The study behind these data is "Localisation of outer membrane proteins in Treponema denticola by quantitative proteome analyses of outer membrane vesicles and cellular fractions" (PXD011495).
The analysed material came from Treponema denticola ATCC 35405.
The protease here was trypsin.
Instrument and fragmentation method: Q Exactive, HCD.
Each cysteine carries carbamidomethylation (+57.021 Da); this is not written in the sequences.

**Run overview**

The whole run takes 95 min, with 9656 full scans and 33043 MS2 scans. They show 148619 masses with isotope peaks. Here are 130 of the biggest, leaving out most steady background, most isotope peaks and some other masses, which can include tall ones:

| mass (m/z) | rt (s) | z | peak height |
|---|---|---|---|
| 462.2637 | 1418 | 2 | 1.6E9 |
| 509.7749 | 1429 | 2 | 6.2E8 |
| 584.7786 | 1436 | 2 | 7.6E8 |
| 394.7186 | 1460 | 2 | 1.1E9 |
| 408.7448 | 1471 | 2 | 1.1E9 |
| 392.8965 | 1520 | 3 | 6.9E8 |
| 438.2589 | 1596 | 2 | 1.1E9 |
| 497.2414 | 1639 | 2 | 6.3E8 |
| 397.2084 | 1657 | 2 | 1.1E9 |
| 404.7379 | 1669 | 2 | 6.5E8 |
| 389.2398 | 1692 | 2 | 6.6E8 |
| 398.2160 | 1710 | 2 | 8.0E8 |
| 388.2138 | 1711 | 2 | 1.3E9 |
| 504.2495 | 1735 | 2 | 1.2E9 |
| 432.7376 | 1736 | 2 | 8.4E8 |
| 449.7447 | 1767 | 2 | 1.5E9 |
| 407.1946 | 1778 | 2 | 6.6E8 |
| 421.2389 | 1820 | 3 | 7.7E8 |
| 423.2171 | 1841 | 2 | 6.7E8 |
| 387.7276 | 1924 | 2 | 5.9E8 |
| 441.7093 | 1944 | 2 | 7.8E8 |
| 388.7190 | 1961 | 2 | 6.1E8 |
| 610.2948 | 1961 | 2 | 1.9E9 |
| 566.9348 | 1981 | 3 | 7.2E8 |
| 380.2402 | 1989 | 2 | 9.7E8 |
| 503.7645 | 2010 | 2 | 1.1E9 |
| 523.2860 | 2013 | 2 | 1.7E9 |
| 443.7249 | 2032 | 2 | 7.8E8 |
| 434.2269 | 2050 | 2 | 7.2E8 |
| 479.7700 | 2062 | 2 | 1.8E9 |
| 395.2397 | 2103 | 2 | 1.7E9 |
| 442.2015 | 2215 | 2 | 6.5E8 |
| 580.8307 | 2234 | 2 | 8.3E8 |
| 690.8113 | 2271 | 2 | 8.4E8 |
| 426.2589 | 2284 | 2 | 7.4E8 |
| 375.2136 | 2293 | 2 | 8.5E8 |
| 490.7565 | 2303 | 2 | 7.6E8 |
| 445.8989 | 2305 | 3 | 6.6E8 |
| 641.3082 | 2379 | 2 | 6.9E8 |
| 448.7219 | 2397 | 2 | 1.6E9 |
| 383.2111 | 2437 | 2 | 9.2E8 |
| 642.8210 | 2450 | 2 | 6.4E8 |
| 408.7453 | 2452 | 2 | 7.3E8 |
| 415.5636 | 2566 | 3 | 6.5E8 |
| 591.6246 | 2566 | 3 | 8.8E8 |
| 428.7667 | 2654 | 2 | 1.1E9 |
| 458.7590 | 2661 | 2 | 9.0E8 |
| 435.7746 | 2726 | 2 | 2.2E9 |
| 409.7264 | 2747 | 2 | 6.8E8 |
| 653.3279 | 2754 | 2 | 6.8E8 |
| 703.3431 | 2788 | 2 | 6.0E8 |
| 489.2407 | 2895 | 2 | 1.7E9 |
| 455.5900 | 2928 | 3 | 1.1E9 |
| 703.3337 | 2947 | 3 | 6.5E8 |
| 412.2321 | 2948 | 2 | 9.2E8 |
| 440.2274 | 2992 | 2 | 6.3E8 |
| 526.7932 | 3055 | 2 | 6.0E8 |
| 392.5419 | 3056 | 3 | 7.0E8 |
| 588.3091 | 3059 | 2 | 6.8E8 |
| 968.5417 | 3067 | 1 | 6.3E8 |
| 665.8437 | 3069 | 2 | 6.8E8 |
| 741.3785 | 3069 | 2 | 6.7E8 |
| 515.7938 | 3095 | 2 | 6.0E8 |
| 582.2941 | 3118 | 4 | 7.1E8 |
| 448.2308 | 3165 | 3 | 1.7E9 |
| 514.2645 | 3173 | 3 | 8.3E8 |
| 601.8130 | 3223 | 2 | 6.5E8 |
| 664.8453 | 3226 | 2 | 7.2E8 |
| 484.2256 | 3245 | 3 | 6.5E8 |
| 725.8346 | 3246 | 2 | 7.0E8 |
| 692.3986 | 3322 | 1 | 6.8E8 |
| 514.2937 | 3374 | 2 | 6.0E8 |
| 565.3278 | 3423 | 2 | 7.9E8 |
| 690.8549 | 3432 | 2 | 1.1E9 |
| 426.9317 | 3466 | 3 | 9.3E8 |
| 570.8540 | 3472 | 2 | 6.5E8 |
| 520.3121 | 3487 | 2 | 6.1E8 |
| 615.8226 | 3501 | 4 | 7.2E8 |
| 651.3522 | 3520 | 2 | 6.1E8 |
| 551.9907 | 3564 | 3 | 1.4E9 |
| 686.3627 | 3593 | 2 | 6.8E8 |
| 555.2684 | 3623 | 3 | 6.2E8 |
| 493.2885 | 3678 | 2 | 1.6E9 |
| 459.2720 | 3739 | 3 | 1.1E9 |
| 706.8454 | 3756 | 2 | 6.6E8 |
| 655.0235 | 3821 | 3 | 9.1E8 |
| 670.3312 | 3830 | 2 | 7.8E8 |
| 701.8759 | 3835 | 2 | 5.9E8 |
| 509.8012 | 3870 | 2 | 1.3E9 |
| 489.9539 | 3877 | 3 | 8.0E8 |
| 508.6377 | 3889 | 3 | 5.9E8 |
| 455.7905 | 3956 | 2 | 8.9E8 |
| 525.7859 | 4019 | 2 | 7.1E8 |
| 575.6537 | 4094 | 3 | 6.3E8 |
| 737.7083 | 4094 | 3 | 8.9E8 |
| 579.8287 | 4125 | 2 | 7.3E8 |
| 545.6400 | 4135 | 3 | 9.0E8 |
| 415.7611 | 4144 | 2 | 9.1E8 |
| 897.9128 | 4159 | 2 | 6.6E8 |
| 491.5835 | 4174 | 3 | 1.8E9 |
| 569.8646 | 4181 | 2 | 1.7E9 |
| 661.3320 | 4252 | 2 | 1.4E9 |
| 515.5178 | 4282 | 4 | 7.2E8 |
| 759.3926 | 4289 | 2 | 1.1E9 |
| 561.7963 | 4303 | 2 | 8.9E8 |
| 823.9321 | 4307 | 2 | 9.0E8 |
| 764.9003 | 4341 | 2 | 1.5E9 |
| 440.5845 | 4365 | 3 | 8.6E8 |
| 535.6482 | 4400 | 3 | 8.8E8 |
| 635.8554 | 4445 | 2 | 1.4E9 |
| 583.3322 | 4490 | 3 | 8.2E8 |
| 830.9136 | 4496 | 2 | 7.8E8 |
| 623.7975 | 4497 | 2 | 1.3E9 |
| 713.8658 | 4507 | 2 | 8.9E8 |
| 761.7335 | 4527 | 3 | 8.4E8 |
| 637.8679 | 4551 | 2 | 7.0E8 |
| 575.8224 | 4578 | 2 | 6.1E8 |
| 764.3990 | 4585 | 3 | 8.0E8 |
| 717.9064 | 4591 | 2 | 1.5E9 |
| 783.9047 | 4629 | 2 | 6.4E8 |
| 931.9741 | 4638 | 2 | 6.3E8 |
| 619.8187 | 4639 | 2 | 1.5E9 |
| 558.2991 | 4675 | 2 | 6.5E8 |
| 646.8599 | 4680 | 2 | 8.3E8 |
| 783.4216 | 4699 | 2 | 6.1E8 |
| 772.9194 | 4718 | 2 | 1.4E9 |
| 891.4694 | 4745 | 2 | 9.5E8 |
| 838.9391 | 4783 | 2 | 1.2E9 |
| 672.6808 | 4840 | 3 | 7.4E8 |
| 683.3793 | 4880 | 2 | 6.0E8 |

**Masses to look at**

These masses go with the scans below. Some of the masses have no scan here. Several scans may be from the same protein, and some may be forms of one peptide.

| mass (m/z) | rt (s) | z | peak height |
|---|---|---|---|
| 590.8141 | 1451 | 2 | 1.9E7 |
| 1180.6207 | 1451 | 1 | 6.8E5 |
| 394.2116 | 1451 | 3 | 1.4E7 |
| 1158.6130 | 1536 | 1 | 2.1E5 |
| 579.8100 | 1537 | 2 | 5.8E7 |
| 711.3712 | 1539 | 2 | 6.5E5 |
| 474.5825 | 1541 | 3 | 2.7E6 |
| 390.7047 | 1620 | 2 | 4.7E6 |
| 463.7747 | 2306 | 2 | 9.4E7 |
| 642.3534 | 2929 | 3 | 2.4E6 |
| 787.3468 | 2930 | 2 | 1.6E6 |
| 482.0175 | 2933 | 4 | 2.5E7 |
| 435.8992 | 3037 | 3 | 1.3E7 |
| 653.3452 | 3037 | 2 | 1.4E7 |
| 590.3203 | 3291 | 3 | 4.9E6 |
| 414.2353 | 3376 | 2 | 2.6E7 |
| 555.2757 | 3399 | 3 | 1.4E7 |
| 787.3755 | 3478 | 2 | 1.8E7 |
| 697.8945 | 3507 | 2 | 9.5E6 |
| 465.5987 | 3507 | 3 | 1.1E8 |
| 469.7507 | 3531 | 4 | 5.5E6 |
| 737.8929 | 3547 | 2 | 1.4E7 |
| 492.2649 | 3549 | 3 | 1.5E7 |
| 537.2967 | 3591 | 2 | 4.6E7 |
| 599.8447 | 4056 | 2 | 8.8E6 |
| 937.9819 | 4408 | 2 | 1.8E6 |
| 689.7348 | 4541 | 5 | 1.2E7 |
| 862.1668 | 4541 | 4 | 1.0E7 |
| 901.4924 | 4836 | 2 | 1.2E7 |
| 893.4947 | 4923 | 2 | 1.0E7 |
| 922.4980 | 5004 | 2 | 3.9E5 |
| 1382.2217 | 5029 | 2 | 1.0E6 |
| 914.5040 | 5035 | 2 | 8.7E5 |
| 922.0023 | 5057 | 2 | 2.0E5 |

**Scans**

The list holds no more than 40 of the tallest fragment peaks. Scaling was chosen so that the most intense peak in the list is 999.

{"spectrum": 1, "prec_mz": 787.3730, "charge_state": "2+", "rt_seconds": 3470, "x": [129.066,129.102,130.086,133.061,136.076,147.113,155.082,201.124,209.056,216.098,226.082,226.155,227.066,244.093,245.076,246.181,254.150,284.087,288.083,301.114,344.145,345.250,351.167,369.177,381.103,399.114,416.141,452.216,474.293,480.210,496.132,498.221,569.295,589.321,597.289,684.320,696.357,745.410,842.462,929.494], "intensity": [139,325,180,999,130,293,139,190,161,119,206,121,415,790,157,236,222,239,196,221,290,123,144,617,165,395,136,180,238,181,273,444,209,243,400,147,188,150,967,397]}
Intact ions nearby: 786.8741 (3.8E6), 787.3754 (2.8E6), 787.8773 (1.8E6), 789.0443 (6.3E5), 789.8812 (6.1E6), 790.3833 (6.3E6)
Identified fragments:
147.11 y(1)
246.18 y(2)
345.25 y(3)
474.29 y(4)
589.32 y(5)
745.41 y(7)
842.46 y(8)
929.49 y(9)
244.09 b(2)
301.11 b(3)
416.14 b(4)
129.10 y(1)-H2O
130.09 y(1)-NH3
226.08 b(2)-H2O
227.07 b(2)-NH3
284.09 b(3)-NH3
399.11 b(4)-NH3
216.10 a(2)
155.08 PG internal
201.12 LS internal
245.08 DE internal
254.15 PGV internal
288.08 GDD internal
344.15 DDL internal
369.18 PGVD internal
498.22 PGVDE internal
597.29 PGVDEV internal
Top hit: DQGDDLSPGVDEVVK picked at isotope +1 0.99

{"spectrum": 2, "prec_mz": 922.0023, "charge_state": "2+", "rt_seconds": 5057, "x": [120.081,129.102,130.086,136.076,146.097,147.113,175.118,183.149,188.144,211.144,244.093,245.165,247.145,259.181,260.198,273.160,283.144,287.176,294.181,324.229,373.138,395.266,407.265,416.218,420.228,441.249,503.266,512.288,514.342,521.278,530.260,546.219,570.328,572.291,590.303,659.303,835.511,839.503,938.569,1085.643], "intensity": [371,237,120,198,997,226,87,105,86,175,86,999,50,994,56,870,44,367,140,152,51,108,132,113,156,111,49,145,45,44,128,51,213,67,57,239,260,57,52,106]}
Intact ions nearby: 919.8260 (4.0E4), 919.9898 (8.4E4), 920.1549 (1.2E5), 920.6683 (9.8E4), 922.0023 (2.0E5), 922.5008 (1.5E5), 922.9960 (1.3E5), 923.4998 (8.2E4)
Identified fragments:
147.11 y(1)
260.20 y(2)
407.27 y(3)
570.33 y(4)
839.50 y(7)
938.57 y(8)
1085.64 y(9)
287.18 b(2)
416.22 b(3)
530.26 b(4)
659.30 b(5)
129.10 y(1)-H2O
130.09 y(1)-NH3
259.18 a(2)
373.14 ENE internal
120.08 imm. F
136.08 imm. Y
Top hit: (+26.02)-LFENEVFVGVIYFLK 0.90

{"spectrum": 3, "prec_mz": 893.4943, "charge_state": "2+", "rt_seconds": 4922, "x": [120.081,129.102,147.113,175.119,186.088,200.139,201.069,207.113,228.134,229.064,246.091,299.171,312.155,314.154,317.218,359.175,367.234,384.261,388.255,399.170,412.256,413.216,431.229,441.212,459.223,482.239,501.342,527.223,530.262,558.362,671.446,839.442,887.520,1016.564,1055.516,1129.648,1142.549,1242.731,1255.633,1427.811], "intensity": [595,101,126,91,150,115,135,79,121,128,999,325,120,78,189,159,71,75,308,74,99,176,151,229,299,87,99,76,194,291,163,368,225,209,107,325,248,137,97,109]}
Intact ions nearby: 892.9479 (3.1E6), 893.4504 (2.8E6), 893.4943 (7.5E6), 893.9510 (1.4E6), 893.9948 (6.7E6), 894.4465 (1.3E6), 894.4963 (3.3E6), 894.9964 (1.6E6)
Identified fragments:
147.11 y(1)
317.22 y(3)
388.26 y(4)
501.34 y(5)
558.36 y(6)
671.45 y(7)
887.52 y(9)
1016.56 y(10)
1129.65 y(11)
1242.73 y(12)
1427.81 y(14)
246.09 b(2)
359.18 b(3)
129.10 y(1)-H2O
229.06 b(2)-NH3
399.17 b(4)-NH3
186.09 GQ internal
200.14 NI-CO internal
228.13 NI internal
299.17 IGQ internal
412.26 IGQI internal
413.22 NIGQ internal
Top hit: MNIGQILESELGLAGLK 0.99

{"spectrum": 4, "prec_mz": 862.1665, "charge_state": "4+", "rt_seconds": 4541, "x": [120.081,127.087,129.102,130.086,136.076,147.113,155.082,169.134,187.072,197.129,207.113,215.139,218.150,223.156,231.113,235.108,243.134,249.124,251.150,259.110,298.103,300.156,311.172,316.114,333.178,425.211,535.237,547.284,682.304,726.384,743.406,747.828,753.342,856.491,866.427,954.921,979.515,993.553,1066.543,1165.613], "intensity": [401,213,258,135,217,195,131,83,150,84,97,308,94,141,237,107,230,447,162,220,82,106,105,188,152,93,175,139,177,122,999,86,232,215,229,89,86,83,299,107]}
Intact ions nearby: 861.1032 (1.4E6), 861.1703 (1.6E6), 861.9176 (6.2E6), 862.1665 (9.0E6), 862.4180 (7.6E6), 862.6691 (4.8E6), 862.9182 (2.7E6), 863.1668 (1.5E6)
Identified fragments:
147.11 y(1)
218.15 y(2)
547.28 y(5)
743.41 y(7)
856.49 y(8)
993.55 y(9)
129.10 y(1)-H2O
130.09 y(1)-NH3
726.38 y(7)-NH3
259.11 b(2)-H2O
954.92 b(17)-H2O^2
249.12 a(2)
127.09 GP-CO internal
155.08 GP internal
169.13 PV-CO internal
187.07 DA internal
197.13 PV internal
215.14 TL internal
223.16 LH-CO internal
251.15 LH internal
298.10 EDA-H2O internal
311.17 PVN internal
316.11 EDA internal
120.08 imm. F
Top hit: EFGPPETHTLMFGHMDVEDAPLHLPVNNTAK picked at isotope +1 0.60

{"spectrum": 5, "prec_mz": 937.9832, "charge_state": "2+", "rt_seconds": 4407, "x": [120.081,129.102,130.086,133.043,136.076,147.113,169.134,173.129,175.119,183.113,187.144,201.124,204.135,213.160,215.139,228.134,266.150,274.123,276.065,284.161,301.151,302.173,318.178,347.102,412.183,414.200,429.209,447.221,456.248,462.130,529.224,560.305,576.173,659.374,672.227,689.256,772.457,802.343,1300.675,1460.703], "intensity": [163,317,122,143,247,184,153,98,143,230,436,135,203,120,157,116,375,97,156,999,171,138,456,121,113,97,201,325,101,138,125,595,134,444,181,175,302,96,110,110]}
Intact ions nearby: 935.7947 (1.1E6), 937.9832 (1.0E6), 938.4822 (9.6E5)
Identified fragments:
147.11 y(1)
204.14 y(2)
318.18 y(3)
447.22 y(4)
560.31 y(5)
659.37 y(6)
772.46 y(7)
1300.68 y(12)
1460.70 y(13)
201.12 b(2)
302.17 b(3)
129.10 y(1)-H2O
130.09 y(1)-NH3
301.15 y(3)-NH3
429.21 y(4)-H2O
183.11 b(2)-H2O
284.16 b(3)-H2O
173.13 a(2)
187.14 TI-CO internal
213.16 IV internal
215.14 TI internal
228.13 NI internal
274.12 IC internal
276.07 CD internal
347.10 CDA internal
414.20 ADNI internal
456.25 DNII internal
462.13 CDAD internal
133.04 imm. C(cam)
Top hit: ISTICDADNIIVLENGK 0.99

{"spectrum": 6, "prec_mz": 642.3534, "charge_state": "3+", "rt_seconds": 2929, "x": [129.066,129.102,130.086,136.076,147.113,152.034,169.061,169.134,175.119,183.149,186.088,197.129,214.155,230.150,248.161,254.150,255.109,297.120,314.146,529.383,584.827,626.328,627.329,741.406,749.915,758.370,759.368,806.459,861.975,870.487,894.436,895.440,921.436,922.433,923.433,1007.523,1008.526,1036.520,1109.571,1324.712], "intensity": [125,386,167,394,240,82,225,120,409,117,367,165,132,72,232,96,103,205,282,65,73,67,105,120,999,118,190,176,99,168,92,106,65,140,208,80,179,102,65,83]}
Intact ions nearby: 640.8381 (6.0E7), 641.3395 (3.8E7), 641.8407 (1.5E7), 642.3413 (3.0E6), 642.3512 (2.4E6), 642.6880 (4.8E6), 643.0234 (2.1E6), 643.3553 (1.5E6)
Identified fragments:
175.12 y(1)
529.38 y(4)
749.92 y(12)^2
806.46 y(13)^2
870.49 y(14)^2
186.09 b(2)
314.15 b(3)
741.41 y(12)-NH3^2
861.98 y(14)-NH3^2
169.06 b(2)-NH3
297.12 b(3)-NH3
Top hit: GQQIPLTERDEELIKR 0.90

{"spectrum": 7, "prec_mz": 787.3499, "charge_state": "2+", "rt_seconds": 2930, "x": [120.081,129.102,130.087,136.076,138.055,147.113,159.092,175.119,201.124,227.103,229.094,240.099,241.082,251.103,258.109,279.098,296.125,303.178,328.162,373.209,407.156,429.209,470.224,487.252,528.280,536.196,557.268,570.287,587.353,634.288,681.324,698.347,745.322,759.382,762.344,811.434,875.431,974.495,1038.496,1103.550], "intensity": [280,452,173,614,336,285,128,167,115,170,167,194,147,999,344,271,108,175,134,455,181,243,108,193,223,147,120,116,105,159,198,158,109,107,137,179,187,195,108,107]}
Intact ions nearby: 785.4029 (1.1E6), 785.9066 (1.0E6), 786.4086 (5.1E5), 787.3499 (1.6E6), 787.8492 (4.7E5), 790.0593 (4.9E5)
Identified fragments:
147.11 y(1)
373.21 y(3)
487.25 y(4)
634.29 y(5)
762.34 y(6)
875.43 y(7)
1038.50 y(8)
279.10 b(2)
407.16 b(3)
536.20 b(4)
129.10 y(1)-H2O
130.09 y(1)-NH3
470.22 y(4)-NH3
570.29 y(5)-CH4SO
698.35 y(6)-CH4SO
745.32 y(6)-NH3
811.43 y(7)-CH4SO
429.21 y(7)-H2O^2
974.50 y(8)-CH4SO
251.10 a(2)
227.10 PE internal
240.10 QE-H2O internal
258.11 QE internal
136.08 imm. Y
Top hit: DYQEYIQM(+15.99)NPEK 0.99

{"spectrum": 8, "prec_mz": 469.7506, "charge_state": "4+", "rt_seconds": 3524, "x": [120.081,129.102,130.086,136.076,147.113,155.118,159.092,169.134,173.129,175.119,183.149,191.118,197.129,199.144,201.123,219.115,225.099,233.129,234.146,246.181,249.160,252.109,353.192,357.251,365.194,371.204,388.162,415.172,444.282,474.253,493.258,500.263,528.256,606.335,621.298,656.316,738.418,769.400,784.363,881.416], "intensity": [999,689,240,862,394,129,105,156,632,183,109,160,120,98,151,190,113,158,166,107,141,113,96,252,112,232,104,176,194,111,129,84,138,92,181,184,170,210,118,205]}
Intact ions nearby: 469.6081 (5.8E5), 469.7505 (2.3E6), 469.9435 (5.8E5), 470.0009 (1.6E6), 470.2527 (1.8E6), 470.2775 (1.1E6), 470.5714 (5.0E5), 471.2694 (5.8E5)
Identified fragments:
147.11 y(1)
234.15 y(2)
371.20 y(3)
621.30 y(5)
784.36 y(6)
881.42 y(7)
528.26 b(4)
769.40 b(6)
129.10 y(1)-H2O
130.09 y(1)-NH3
353.19 y(3)-H2O
249.16 a(2)
500.26 a(4)
365.19 NHI internal
388.16 SYH internal
415.17 YNH internal
136.08 imm. Y
Top hit: LYNHIQLLPYSYHSK 0.99

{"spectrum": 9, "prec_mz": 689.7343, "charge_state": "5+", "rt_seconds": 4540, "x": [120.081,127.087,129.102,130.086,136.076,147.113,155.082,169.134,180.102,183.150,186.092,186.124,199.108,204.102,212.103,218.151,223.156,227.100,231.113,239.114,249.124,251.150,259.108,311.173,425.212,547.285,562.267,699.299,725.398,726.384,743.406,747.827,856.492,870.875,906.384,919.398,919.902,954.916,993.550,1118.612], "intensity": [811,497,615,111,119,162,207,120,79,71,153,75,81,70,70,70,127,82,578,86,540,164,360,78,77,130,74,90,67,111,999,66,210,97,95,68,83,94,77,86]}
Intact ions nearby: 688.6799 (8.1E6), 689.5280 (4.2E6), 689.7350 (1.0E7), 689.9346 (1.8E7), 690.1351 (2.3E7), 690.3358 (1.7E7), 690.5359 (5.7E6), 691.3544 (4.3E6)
Identified fragments:
147.11 y(1)
218.15 y(2)
547.29 y(5)
743.41 y(7)
856.49 y(8)
993.55 y(9)
129.10 y(1)-H2O
130.09 y(1)-NH3
725.40 y(7)-H2O
726.38 y(7)-NH3
259.11 b(2)-H2O
249.12 a(2)
127.09 GP-CO internal
155.08 GP internal
223.16 LH-CO internal
239.11 TH internal
251.15 LH internal
311.17 PVN internal
425.21 PVNN internal
562.27 PPETH internal
120.08 imm. F
Top hit: EFGPPETHTLMFGHMDVEDAPLHLPVNNTAK 0.60

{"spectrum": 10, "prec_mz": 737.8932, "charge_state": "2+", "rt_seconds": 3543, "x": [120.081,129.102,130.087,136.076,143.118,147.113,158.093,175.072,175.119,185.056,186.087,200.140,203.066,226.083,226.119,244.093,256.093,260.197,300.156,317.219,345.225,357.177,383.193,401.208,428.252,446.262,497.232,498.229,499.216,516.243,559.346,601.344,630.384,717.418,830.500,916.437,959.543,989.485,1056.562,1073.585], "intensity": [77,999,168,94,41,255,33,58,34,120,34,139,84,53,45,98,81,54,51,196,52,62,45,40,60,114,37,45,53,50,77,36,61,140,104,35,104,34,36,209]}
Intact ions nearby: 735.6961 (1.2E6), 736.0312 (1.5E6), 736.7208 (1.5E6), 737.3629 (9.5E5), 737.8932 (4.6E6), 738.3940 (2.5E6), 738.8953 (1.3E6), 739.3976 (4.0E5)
Identified fragments:
147.11 y(1)
260.20 y(2)
317.22 y(3)
446.26 y(4)
559.35 y(5)
630.38 y(6)
717.42 y(7)
830.50 y(8)
959.54 y(9)
1073.59 y(10)
601.34 y(11)^2
203.07 b(2)
516.24 b(5)
916.44 b(9)
129.10 y(1)-H2O
130.09 y(1)-NH3
428.25 y(4)-H2O
1056.56 y(10)-NH3
185.06 b(2)-H2O
256.09 b(3)-H2O
498.23 b(5)-H2O
499.22 b(5)-NH3
175.07 a(2)
200.14 AK internal
226.08 NE-H2O internal
244.09 NE internal
300.16 LEG internal
357.18 NEL internal
Top hit: DSAKNELSALEGIK 0.99

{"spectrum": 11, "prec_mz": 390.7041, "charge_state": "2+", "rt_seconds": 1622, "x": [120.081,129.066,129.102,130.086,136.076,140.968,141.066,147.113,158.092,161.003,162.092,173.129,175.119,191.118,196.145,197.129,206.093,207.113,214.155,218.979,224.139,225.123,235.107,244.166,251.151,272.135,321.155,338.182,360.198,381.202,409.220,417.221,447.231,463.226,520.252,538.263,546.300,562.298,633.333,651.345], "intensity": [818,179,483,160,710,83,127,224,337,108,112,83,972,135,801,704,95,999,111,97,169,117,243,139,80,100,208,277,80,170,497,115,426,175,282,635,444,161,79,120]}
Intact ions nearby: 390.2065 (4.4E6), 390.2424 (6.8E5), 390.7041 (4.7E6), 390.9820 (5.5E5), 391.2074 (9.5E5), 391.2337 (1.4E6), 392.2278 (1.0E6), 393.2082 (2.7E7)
Identified fragments:
175.12 y(1)
360.20 y(3)
447.23 y(4)
546.30 y(5)
235.11 b(2)
158.09 y(1)-NH3
272.14 y(2)-NH3
338.18 y(6)-H2O^2
207.11 a(2)
120.08 imm. F
Top hit: SFVSANR 0.65

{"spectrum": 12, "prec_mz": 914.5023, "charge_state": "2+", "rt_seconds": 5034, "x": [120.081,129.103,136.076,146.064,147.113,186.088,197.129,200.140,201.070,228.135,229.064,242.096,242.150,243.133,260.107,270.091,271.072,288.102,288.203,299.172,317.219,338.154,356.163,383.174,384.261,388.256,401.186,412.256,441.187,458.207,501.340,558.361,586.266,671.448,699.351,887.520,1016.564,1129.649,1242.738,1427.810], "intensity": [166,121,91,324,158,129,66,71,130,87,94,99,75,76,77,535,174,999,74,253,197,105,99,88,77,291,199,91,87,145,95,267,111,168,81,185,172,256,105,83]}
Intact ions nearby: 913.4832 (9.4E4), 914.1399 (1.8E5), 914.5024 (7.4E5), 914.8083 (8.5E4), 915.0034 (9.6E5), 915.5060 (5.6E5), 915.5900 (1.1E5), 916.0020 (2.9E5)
Relative to scan 3, this peptide measures about 42.02 Da heavier. Recurring here: scan 3's y(5), y(6), y(7), y(9), y(10), y(11), y(12) and y(14). Moved by the same mass: scan 3's b(2) to 288.10, b(3) to 401.19.
Identified fragments:
147.11 y(1)
317.22 y(3)
388.26 y(4)
501.34 y(5)
558.36 y(6)
671.45 y(7)
887.52 y(9)
1016.56 y(10)
1129.65 y(11)
1242.74 y(12)
1427.81 y(14)
288.10 b(2)
401.19 b(3)
458.21 b(4)
586.27 b(5)
699.35 b(6)
129.10 y(1)-H2O
270.09 b(2)-H2O
271.07 b(2)-NH3
383.17 b(3)-H2O
146.06 a(1)
260.11 a(2)
186.09 GQ internal
200.14 NI-CO internal
228.14 NI internal
242.15 QI internal
243.13 LE internal
299.17 IGQ internal
412.26 IGQI internal
Top hit: (+26.02)-M(+15.99)NIGQILESELGLAGLK 0.80

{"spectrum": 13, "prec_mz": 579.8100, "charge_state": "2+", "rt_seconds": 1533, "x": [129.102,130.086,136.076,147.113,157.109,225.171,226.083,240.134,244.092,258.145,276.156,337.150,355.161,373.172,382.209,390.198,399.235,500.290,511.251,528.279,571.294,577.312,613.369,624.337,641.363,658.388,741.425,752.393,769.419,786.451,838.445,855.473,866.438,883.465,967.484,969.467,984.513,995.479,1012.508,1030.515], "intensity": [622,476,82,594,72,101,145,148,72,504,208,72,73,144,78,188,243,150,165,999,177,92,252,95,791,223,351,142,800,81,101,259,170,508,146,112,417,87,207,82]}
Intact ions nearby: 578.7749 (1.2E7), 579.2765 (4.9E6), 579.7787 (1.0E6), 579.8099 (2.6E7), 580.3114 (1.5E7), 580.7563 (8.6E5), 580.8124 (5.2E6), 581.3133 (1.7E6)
Identified fragments:
147.11 y(1)
276.16 y(2)
390.20 y(3)
399.24 b(3)
528.28 b(4)
641.36 b(5)
769.42 b(6)
883.47 b(7)
1012.51 b(8)
129.10 y(1)-H2O
130.09 y(1)-NH3
258.15 y(2)-H2O
373.17 y(3)-NH3
382.21 b(3)-NH3
511.25 b(4)-NH3
624.34 b(5)-NH3
752.39 b(6)-NH3
866.44 b(7)-NH3
995.48 b(8)-NH3
613.37 a(5)
741.43 a(6)
855.47 a(7)
984.51 a(8)
571.29 precursor-NH3^2
226.08 NE-H2O internal
244.09 NE internal
Top hit: RIEELQNEK 0.99

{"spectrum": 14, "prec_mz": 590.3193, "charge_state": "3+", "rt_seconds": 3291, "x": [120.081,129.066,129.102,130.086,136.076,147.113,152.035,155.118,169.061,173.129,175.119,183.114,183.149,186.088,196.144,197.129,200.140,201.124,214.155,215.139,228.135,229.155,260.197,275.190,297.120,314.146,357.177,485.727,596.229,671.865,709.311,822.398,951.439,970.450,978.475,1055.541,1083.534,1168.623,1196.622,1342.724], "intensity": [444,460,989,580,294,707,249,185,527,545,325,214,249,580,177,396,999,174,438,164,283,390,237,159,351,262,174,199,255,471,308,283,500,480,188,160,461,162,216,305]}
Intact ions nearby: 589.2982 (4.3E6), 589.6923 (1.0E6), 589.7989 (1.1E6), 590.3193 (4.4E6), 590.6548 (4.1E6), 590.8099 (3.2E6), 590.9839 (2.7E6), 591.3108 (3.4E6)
Compared with scan 6, this peptide measures about 156.10 Da lighter. Recurring here: that scan's b(2) and b(3). Moved by the same mass, divided by the ion's charge: that scan's y(12)^2 to 671.87 (y(11)^2 here).
Identified fragments:
147.11 y(1)
260.20 y(2)
1342.72 y(11)
671.87 y(11)^2
186.09 b(2)
314.15 b(3)
129.10 y(1)-H2O
130.09 y(1)-NH3
169.06 b(2)-NH3
297.12 b(3)-NH3
Top hit: GQQIPLTERDEELIK 0.90

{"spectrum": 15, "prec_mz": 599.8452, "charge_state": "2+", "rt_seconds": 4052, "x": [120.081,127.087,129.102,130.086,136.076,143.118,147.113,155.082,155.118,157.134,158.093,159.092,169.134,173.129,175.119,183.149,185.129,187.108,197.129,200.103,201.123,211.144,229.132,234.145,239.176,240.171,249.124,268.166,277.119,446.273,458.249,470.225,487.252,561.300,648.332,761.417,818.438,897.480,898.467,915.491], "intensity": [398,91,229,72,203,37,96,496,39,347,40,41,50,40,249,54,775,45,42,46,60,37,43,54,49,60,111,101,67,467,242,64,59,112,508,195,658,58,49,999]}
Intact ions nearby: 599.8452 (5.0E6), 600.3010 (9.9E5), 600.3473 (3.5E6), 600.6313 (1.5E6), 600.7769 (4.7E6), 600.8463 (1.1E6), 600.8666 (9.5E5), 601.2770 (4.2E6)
Identified fragments:
175.12 y(1)
446.27 y(4)
561.30 y(5)
648.33 y(6)
761.42 y(7)
818.44 y(8)
915.49 y(9)
458.25 y(9)^2
185.13 b(2)
158.09 y(1)-NH3
229.13 y(2)-NH3
897.48 y(9)-H2O
898.47 y(9)-NH3
157.13 a(2)
127.09 PG-CO internal
155.08 PG internal
169.13 VP-CO internal
173.13 IS-CO internal
197.13 VP internal
201.12 IS internal
268.17 AVP internal
470.23 PGISD internal
Top hit: LAVPGISDSLAR 0.99

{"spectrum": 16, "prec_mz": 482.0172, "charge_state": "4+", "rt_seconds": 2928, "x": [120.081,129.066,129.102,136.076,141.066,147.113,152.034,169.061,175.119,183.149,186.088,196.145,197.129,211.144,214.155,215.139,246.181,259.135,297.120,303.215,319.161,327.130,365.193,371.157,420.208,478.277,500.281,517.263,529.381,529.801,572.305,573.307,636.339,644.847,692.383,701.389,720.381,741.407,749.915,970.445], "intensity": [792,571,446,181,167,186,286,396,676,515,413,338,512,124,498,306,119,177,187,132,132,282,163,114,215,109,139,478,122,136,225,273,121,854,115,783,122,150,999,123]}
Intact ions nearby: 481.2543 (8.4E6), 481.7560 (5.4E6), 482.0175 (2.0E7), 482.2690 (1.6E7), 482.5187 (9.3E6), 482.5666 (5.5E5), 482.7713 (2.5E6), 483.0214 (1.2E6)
The same neutral mass as scan 6, at another charge and at about the same time. The peaks in common include that scan's b(2), y(1), y(4) and y(12)^2.
Identified fragments:
175.12 y(1)
303.22 y(2)
529.38 y(4)
529.80 y(8)^2
644.85 y(10)^2
701.39 y(11)^2
749.92 y(12)^2
500.28 y(12)^3
186.09 b(2)
636.34 y(10)-NH3^2
692.38 y(11)-H2O^2
741.41 y(12)-NH3^2
169.06 b(2)-NH3
297.12 b(3)-NH3
183.15 IP-CO internal
197.13 LT-H2O internal
211.14 IP internal
215.14 LT internal
Top hit: GQQIPLTERDEELIKR 0.99

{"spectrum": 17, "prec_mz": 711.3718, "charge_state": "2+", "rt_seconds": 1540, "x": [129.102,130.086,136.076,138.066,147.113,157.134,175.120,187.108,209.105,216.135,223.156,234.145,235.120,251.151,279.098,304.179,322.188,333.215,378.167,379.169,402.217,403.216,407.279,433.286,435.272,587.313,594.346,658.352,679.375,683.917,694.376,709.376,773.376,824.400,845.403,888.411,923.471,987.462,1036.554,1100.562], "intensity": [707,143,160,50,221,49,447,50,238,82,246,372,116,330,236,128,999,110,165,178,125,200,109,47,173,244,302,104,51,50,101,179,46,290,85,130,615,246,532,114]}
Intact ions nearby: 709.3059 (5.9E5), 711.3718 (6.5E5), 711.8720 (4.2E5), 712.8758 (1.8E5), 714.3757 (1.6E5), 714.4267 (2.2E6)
Identified fragments:
175.12 y(1)
658.35 y(5)
773.38 y(6)
888.41 y(7)
987.46 y(8)
1100.56 y(9)
322.19 b(3)
435.27 b(4)
594.35 y(5)-CH4SO
709.38 y(6)-CH4SO
824.40 y(7)-CH4SO
923.47 y(8)-CH4SO
1036.55 y(9)-CH4SO
304.18 b(3)-H2O
157.13 a(2)
407.28 a(4)
679.38 precursor-CH4SO^2
Top hit: LAHLVDDKM(+15.99)HAR 0.99

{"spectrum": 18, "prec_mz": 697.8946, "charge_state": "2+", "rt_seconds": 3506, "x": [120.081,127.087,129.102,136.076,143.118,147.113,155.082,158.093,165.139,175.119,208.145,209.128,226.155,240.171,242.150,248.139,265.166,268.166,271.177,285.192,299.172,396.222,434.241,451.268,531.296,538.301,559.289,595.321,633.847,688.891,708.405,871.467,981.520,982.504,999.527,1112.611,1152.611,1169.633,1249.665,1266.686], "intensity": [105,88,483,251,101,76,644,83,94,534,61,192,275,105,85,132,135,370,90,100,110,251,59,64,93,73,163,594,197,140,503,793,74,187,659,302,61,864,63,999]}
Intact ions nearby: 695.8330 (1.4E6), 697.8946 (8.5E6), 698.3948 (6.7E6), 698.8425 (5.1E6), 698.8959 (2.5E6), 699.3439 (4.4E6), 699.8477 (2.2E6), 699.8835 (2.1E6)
Identified fragments:
175.12 y(1)
451.27 y(3)
538.30 y(4)
595.32 y(5)
708.41 y(6)
871.47 y(7)
999.53 y(8)
1112.61 y(9)
1169.63 y(10)
1266.69 y(11)
633.85 y(11)^2
226.16 b(2)
158.09 y(1)-NH3
271.18 y(2)-NH3
434.24 y(3)-NH3
981.52 y(8)-H2O
982.50 y(8)-NH3
1152.61 y(10)-NH3
1249.67 y(11)-NH3
208.15 b(2)-H2O
209.13 b(2)-NH3
265.17 b(3)-H2O
688.89 precursor-H2O^2
127.09 PG-CO internal
155.08 PG internal
242.15 LQ internal
268.17 PGL internal
299.17 GLQ internal
396.22 PGLQ internal
559.29 PGLQY internal
136.08 imm. Y
Top hit: KPGLQYIGSYIR 0.99

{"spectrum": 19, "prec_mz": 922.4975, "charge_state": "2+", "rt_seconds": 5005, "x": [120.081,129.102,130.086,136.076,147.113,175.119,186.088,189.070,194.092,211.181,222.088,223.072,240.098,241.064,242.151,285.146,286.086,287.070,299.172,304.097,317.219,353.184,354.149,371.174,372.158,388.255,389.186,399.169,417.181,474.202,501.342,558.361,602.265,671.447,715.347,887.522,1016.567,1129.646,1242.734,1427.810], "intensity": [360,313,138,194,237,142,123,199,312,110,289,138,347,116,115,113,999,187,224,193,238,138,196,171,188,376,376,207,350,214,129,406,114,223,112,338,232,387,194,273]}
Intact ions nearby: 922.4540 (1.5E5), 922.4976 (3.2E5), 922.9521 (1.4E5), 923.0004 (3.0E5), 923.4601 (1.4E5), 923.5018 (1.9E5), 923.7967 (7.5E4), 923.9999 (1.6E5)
Relative to scan 3, the neutral mass is about 58.01 Da heavier. Shared peaks include scan 3's y(5), y(6), y(7), y(9), y(10), y(11), y(12) and y(14). Shifted by that mass: scan 3's b(2) to 304.10, b(3) to 417.18.
Identified fragments:
147.11 y(1)
317.22 y(3)
388.26 y(4)
501.34 y(5)
558.36 y(6)
671.45 y(7)
887.52 y(9)
1016.57 y(10)
1129.65 y(11)
1242.73 y(12)
1427.81 y(14)
304.10 b(2)
417.18 b(3)
474.20 b(4)
602.27 b(5)
715.35 b(6)
129.10 y(1)-H2O
130.09 y(1)-NH3
240.10 b(2)-CH4SO
286.09 b(2)-H2O
287.07 b(2)-NH3
353.18 b(3)-CH4SO
399.17 b(3)-H2O
389.19 a(3)
186.09 GQ internal
242.15 QI internal
299.17 IGQ internal
Top hit: (+42.01)-M(+15.99)NIGQILESELGLAGLK 0.80

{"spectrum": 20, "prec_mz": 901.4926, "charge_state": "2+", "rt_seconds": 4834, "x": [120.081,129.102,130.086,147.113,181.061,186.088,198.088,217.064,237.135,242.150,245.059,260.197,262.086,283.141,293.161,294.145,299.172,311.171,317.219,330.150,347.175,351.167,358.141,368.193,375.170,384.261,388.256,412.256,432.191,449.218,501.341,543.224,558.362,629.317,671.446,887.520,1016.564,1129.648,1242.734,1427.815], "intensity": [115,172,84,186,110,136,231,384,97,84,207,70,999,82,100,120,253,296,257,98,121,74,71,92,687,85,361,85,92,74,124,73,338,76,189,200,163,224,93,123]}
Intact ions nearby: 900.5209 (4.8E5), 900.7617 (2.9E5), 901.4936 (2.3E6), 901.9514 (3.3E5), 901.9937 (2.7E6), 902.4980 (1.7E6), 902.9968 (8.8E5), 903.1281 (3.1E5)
Compared with scan 3, this peptide measures about 16.00 Da heavier. Shared peaks include scan 3's y(5), y(6), y(7), y(9), y(10), y(11), y(12) and y(14). Shifted by that mass: scan 3's b(2) to 262.09, b(3) to 375.17.
Identified fragments:
147.11 y(1)
260.20 y(2)
317.22 y(3)
388.26 y(4)
501.34 y(5)
558.36 y(6)
671.45 y(7)
887.52 y(9)
1016.56 y(10)
1129.65 y(11)
1242.73 y(12)
1427.82 y(14)
262.09 b(2)
375.17 b(3)
432.19 b(4)
129.10 y(1)-H2O
130.09 y(1)-NH3
198.09 b(2)-CH4SO
245.06 b(2)-NH3
311.17 b(3)-CH4SO
358.14 b(3)-NH3
368.19 b(4)-CH4SO
543.22 b(5)-NH3
347.18 a(3)
186.09 GQ internal
242.15 QI internal
299.17 IGQ internal
412.26 IGQI internal
Top hit: M(+15.99)NIGQILESELGLAGLK 0.99

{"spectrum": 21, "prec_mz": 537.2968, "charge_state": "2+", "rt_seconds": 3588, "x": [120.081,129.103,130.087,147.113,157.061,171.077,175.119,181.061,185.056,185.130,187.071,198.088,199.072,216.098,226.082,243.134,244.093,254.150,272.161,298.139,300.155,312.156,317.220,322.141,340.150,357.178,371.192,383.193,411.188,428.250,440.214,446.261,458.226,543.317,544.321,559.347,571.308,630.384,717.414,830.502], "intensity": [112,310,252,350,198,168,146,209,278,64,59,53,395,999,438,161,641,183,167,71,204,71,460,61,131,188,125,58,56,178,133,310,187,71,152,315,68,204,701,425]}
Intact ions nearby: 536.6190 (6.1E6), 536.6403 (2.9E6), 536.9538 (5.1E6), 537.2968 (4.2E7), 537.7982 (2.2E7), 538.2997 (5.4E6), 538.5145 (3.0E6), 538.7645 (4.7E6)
Against scan 10, the neutral mass is about 401.19 Da lighter. Recurring here: that scan's y(1), y(3), y(4), y(5), y(6), y(7) and y(8).
Identified fragments:
147.11 y(1)
317.22 y(3)
446.26 y(4)
559.35 y(5)
630.38 y(6)
717.41 y(7)
830.50 y(8)
244.09 b(2)
357.18 b(3)
129.10 y(1)-H2O
130.09 y(1)-NH3
428.25 y(4)-H2O
226.08 b(2)-H2O
340.15 b(3)-NH3
216.10 a(2)
185.13 AL internal
187.07 EG internal
243.13 EL internal
254.15 LSA-H2O internal
272.16 LSA internal
300.16 LEG internal
371.19 ALEG internal
Top hit: NELSALEGIK 0.99

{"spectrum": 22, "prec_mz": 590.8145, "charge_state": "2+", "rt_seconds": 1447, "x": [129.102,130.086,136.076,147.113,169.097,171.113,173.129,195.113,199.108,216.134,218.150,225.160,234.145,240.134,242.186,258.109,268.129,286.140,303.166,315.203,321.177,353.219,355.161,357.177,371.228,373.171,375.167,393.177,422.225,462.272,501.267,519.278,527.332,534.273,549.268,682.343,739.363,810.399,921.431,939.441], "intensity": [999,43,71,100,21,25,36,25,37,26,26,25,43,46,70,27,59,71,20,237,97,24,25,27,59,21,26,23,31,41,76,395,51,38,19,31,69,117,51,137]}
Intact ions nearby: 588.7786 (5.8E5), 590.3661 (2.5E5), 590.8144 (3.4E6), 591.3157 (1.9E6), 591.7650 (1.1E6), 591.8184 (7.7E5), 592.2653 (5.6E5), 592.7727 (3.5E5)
Identified fragments:
147.11 y(1)
234.15 y(2)
321.18 y(3)
422.23 y(4)
519.28 y(5)
682.34 y(6)
739.36 y(7)
810.40 y(8)
939.44 y(9)
534.27 y(10)^2
242.19 b(2)
371.23 b(3)
129.10 y(1)-H2O
130.09 y(1)-NH3
216.13 y(2)-H2O
303.17 y(3)-H2O
501.27 y(5)-H2O
921.43 y(9)-H2O
225.16 b(2)-NH3
353.22 b(3)-H2O
171.11 PT-CO internal
199.11 PT internal
258.11 EAG internal
268.13 PTS-H2O internal
286.14 PTS internal
373.17 PTSS internal
136.08 imm. Y
Top hit: LKEAGYPTSSK 0.99

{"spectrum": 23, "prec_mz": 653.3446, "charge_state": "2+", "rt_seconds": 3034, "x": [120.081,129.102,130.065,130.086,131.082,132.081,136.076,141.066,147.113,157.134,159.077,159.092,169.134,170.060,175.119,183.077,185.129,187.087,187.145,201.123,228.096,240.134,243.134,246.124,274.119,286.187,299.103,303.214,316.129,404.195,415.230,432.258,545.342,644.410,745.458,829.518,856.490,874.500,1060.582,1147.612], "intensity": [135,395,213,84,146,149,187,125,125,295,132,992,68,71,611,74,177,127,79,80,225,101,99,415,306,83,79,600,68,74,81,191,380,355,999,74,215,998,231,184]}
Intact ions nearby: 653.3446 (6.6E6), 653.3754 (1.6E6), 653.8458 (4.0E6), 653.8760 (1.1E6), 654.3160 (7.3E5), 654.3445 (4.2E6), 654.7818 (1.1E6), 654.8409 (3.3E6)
Identified fragments:
175.12 y(1)
303.21 y(2)
432.26 y(3)
545.34 y(4)
644.41 y(5)
745.46 y(6)
874.50 y(7)
1060.58 y(8)
1147.61 y(9)
159.08 b(2)
286.19 y(2)-NH3
415.23 y(3)-NH3
856.49 y(7)-H2O
141.07 b(2)-H2O
228.10 b(3)-H2O
131.08 a(2)
201.12 TV internal
243.13 IE internal
246.12 SW-CO internal
274.12 SW internal
316.13 WE internal
159.09 imm. W
Top hit: GTSWETVIEKR 0.99

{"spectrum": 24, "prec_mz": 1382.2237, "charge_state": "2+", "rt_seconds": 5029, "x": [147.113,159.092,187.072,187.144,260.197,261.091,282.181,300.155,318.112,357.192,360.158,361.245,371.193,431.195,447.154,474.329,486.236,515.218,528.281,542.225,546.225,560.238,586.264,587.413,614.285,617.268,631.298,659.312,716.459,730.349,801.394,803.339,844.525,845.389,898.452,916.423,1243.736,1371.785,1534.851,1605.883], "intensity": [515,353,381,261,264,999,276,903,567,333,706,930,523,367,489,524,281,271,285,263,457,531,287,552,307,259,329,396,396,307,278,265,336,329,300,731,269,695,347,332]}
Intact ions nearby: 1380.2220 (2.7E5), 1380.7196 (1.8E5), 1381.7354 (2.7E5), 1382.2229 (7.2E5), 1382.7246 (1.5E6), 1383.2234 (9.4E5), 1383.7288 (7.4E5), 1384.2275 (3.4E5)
Identified fragments:
147.11 y(1)
260.20 y(2)
361.25 y(3)
474.33 y(4)
587.41 y(5)
716.46 y(6)
1243.74 y(11)
1371.79 y(13)
1534.85 y(14)
1605.88 y(15)
300.16 b(3)
431.20 b(4)
560.24 b(5)
659.31 b(6)
845.39 b(7)
916.42 b(8)
542.23 b(5)-H2O
187.07 GE internal
261.09 EM internal
318.11 GEM internal
357.19 VWA internal
360.16 MEV internal
371.19 LQE internal
447.15 GEME internal
486.24 EVWA internal
159.09 imm. W
Top hit: LGEMEVWALEAYGAANTLQELITIK 0.99

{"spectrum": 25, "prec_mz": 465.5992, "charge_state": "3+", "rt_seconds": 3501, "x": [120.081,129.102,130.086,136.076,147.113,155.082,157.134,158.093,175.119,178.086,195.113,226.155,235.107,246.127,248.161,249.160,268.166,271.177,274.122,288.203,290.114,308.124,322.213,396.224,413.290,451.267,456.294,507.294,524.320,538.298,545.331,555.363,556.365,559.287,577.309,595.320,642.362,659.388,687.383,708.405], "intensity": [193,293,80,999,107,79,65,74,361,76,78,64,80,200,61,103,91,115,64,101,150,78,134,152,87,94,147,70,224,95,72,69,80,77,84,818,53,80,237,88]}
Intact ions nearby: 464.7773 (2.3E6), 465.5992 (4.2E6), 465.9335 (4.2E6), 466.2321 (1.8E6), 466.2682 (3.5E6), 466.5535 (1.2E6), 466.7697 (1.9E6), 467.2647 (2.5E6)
Same neutral mass as scan 18, at another charge and at about the same time. The peaks in common include scan 18's b(2), y(1), y(3), y(4), y(5) and y(6).
Identified fragments:
175.12 y(1)
288.20 y(2)
451.27 y(3)
538.30 y(4)
595.32 y(5)
708.41 y(6)
226.16 b(2)
524.32 b(5)
687.38 b(6)
158.09 y(1)-NH3
271.18 y(2)-NH3
577.31 y(5)-H2O
507.29 b(5)-NH3
659.39 a(6)
155.08 PG internal
268.17 PGL internal
290.11 GSY-H2O internal
308.12 GSY internal
396.22 PGLQ internal
559.29 PGLQY internal
136.08 imm. Y
Top hit: KPGLQYIGSYIR 0.99

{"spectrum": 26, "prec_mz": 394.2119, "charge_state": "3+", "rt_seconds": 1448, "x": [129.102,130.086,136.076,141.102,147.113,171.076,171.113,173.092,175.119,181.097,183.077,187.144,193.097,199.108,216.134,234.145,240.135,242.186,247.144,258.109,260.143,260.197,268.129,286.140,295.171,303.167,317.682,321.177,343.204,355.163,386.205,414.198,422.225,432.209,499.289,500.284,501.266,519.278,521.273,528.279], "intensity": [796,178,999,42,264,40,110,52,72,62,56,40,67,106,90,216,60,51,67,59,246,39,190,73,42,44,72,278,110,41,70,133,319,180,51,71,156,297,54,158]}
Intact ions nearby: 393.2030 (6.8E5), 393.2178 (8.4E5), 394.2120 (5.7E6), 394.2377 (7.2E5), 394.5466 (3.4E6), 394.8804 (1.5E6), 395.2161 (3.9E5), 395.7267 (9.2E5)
Same neutral mass as scan 22, in a different charge state and at about the same time. The peaks in common include scan 22's b(2), y(1), y(2), y(3), y(4) and y(5).
Identified fragments:
147.11 y(1)
234.15 y(2)
321.18 y(3)
422.23 y(4)
519.28 y(5)
260.14 y(5)^2
242.19 b(2)
499.29 b(5)
129.10 y(1)-H2O
130.09 y(1)-NH3
216.13 y(2)-H2O
303.17 y(3)-H2O
501.27 y(5)-H2O
171.11 PT-CO internal
181.10 PT-H2O internal
199.11 PT internal
258.11 EAG internal
268.13 PTS-H2O internal
286.14 PTS internal
386.21 KEAG internal
136.08 imm. Y
Top hit: LKEAGYPTSSK 0.99

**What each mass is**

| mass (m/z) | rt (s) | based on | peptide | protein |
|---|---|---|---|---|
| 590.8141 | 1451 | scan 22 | LKEAGYPTSSK | rpoB |
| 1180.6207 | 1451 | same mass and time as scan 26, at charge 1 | LKEAGYPTSSK | rpoB |
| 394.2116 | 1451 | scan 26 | LKEAGYPTSSK | rpoB |
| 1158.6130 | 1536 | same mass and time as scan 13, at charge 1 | RIEELQNEK | Lipoprotein (Q73PP4) |
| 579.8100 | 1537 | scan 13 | RIEELQNEK | Lipoprotein (Q73PP4) |
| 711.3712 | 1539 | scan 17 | LAHLVDDKM(+15.99)HAR | rpoB |
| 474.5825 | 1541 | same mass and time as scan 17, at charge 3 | LAHLVDDKM(+15.99)HAR | rpoB |
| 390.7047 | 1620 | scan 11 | SFVSANR (uncertain) | ABC transporter, ATP-binding/permease protein (Q73IZ5), if the peptide is right |
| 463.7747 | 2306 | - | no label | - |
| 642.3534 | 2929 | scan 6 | GQQIPLTERDEELIKR | rpoB |
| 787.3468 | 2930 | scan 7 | DYQEYIQM(+15.99)NPEK | Lipoprotein (Q73PP4) |
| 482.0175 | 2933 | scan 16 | GQQIPLTERDEELIKR | rpoB |
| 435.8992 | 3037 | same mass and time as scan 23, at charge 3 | GTSWETVIEKR | Lipoprotein (Q73PP4) |
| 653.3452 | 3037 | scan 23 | GTSWETVIEKR | Lipoprotein (Q73PP4) |
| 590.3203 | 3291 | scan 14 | GQQIPLTERDEELIK | rpoB |
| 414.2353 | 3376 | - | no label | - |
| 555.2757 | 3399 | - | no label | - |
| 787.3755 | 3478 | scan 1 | DQGDDLSPGVDEVVK picked at isotope +1 | rpoB |
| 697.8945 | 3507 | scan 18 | KPGLQYIGSYIR | Lipoprotein (Q73PP4) |
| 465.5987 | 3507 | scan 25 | KPGLQYIGSYIR | Lipoprotein (Q73PP4) |
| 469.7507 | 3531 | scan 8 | LYNHIQLLPYSYHSK | ABC transporter, ATP-binding/permease protein (Q73IZ5) |
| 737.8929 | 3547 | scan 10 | DSAKNELSALEGIK | Lipoprotein (Q73PP4) |
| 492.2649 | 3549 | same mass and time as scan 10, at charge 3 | DSAKNELSALEGIK | Lipoprotein (Q73PP4) |
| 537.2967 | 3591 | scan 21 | NELSALEGIK | Lipoprotein (Q73PP4) |
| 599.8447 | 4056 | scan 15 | LAVPGISDSLAR | ABC transporter, ATP-binding/permease protein (Q73IZ5) |
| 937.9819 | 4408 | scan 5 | ISTICDADNIIVLENGK | ABC transporter, ATP-binding/permease protein (Q73IZ5) |
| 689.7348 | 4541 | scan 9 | EFGPPETHTLMFGHMDVEDAPLHLPVNNTAK (uncertain) | Lipoprotein (Q73PP4), if the peptide is right |
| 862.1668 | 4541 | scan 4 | EFGPPETHTLMFGHMDVEDAPLHLPVNNTAK picked at isotope +1 (uncertain) | Lipoprotein (Q73PP4), if the peptide is right |
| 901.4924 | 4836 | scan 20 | M(+15.99)NIGQILESELGLAGLK | rpoB |
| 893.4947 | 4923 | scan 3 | MNIGQILESELGLAGLK | rpoB |
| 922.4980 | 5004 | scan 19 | (+42.01)-M(+15.99)NIGQILESELGLAGLK (uncertain) | rpoB, if the peptide is right |
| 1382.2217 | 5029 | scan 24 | LGEMEVWALEAYGAANTLQELITIK | rpoB |
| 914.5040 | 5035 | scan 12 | (+26.02)-M(+15.99)NIGQILESELGLAGLK (uncertain) | rpoB, if the peptide is right |
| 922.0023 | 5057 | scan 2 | (+26.02)-LFENEVFVGVIYFLK | rpoB |

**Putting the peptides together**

- Scans 1, 2, 3, 6, 14, 16, 17, 20, 22, 24 and 26: 8 peptides of DNA-directed RNA polymerase subunit beta (rpoB, Q73JJ7). These scans cover residues 892-906, 962-978, 1000-1010, 1021-1047, 1071-1095 and 1145-1160 of its 1167 residues. Scans 12 and 19 may belong here too.
- Scans 5, 8 and 15: 3 peptides of ABC transporter, ATP-binding/permease protein (TDE_2782, Q73IZ5). These scans cover residues 114-128, 450-461 and 549-565 of its 596 residues. Scan 11 may belong here too.
- Scans 7, 10, 13, 18, 21, 23 and 25: 6 peptides of Lipoprotein (TDE_0753, Q73PP4). These scans cover residues 72-83, 151-162, 174-187 and 192-210 of its 212 residues. Scans 4 and 9 may belong here too.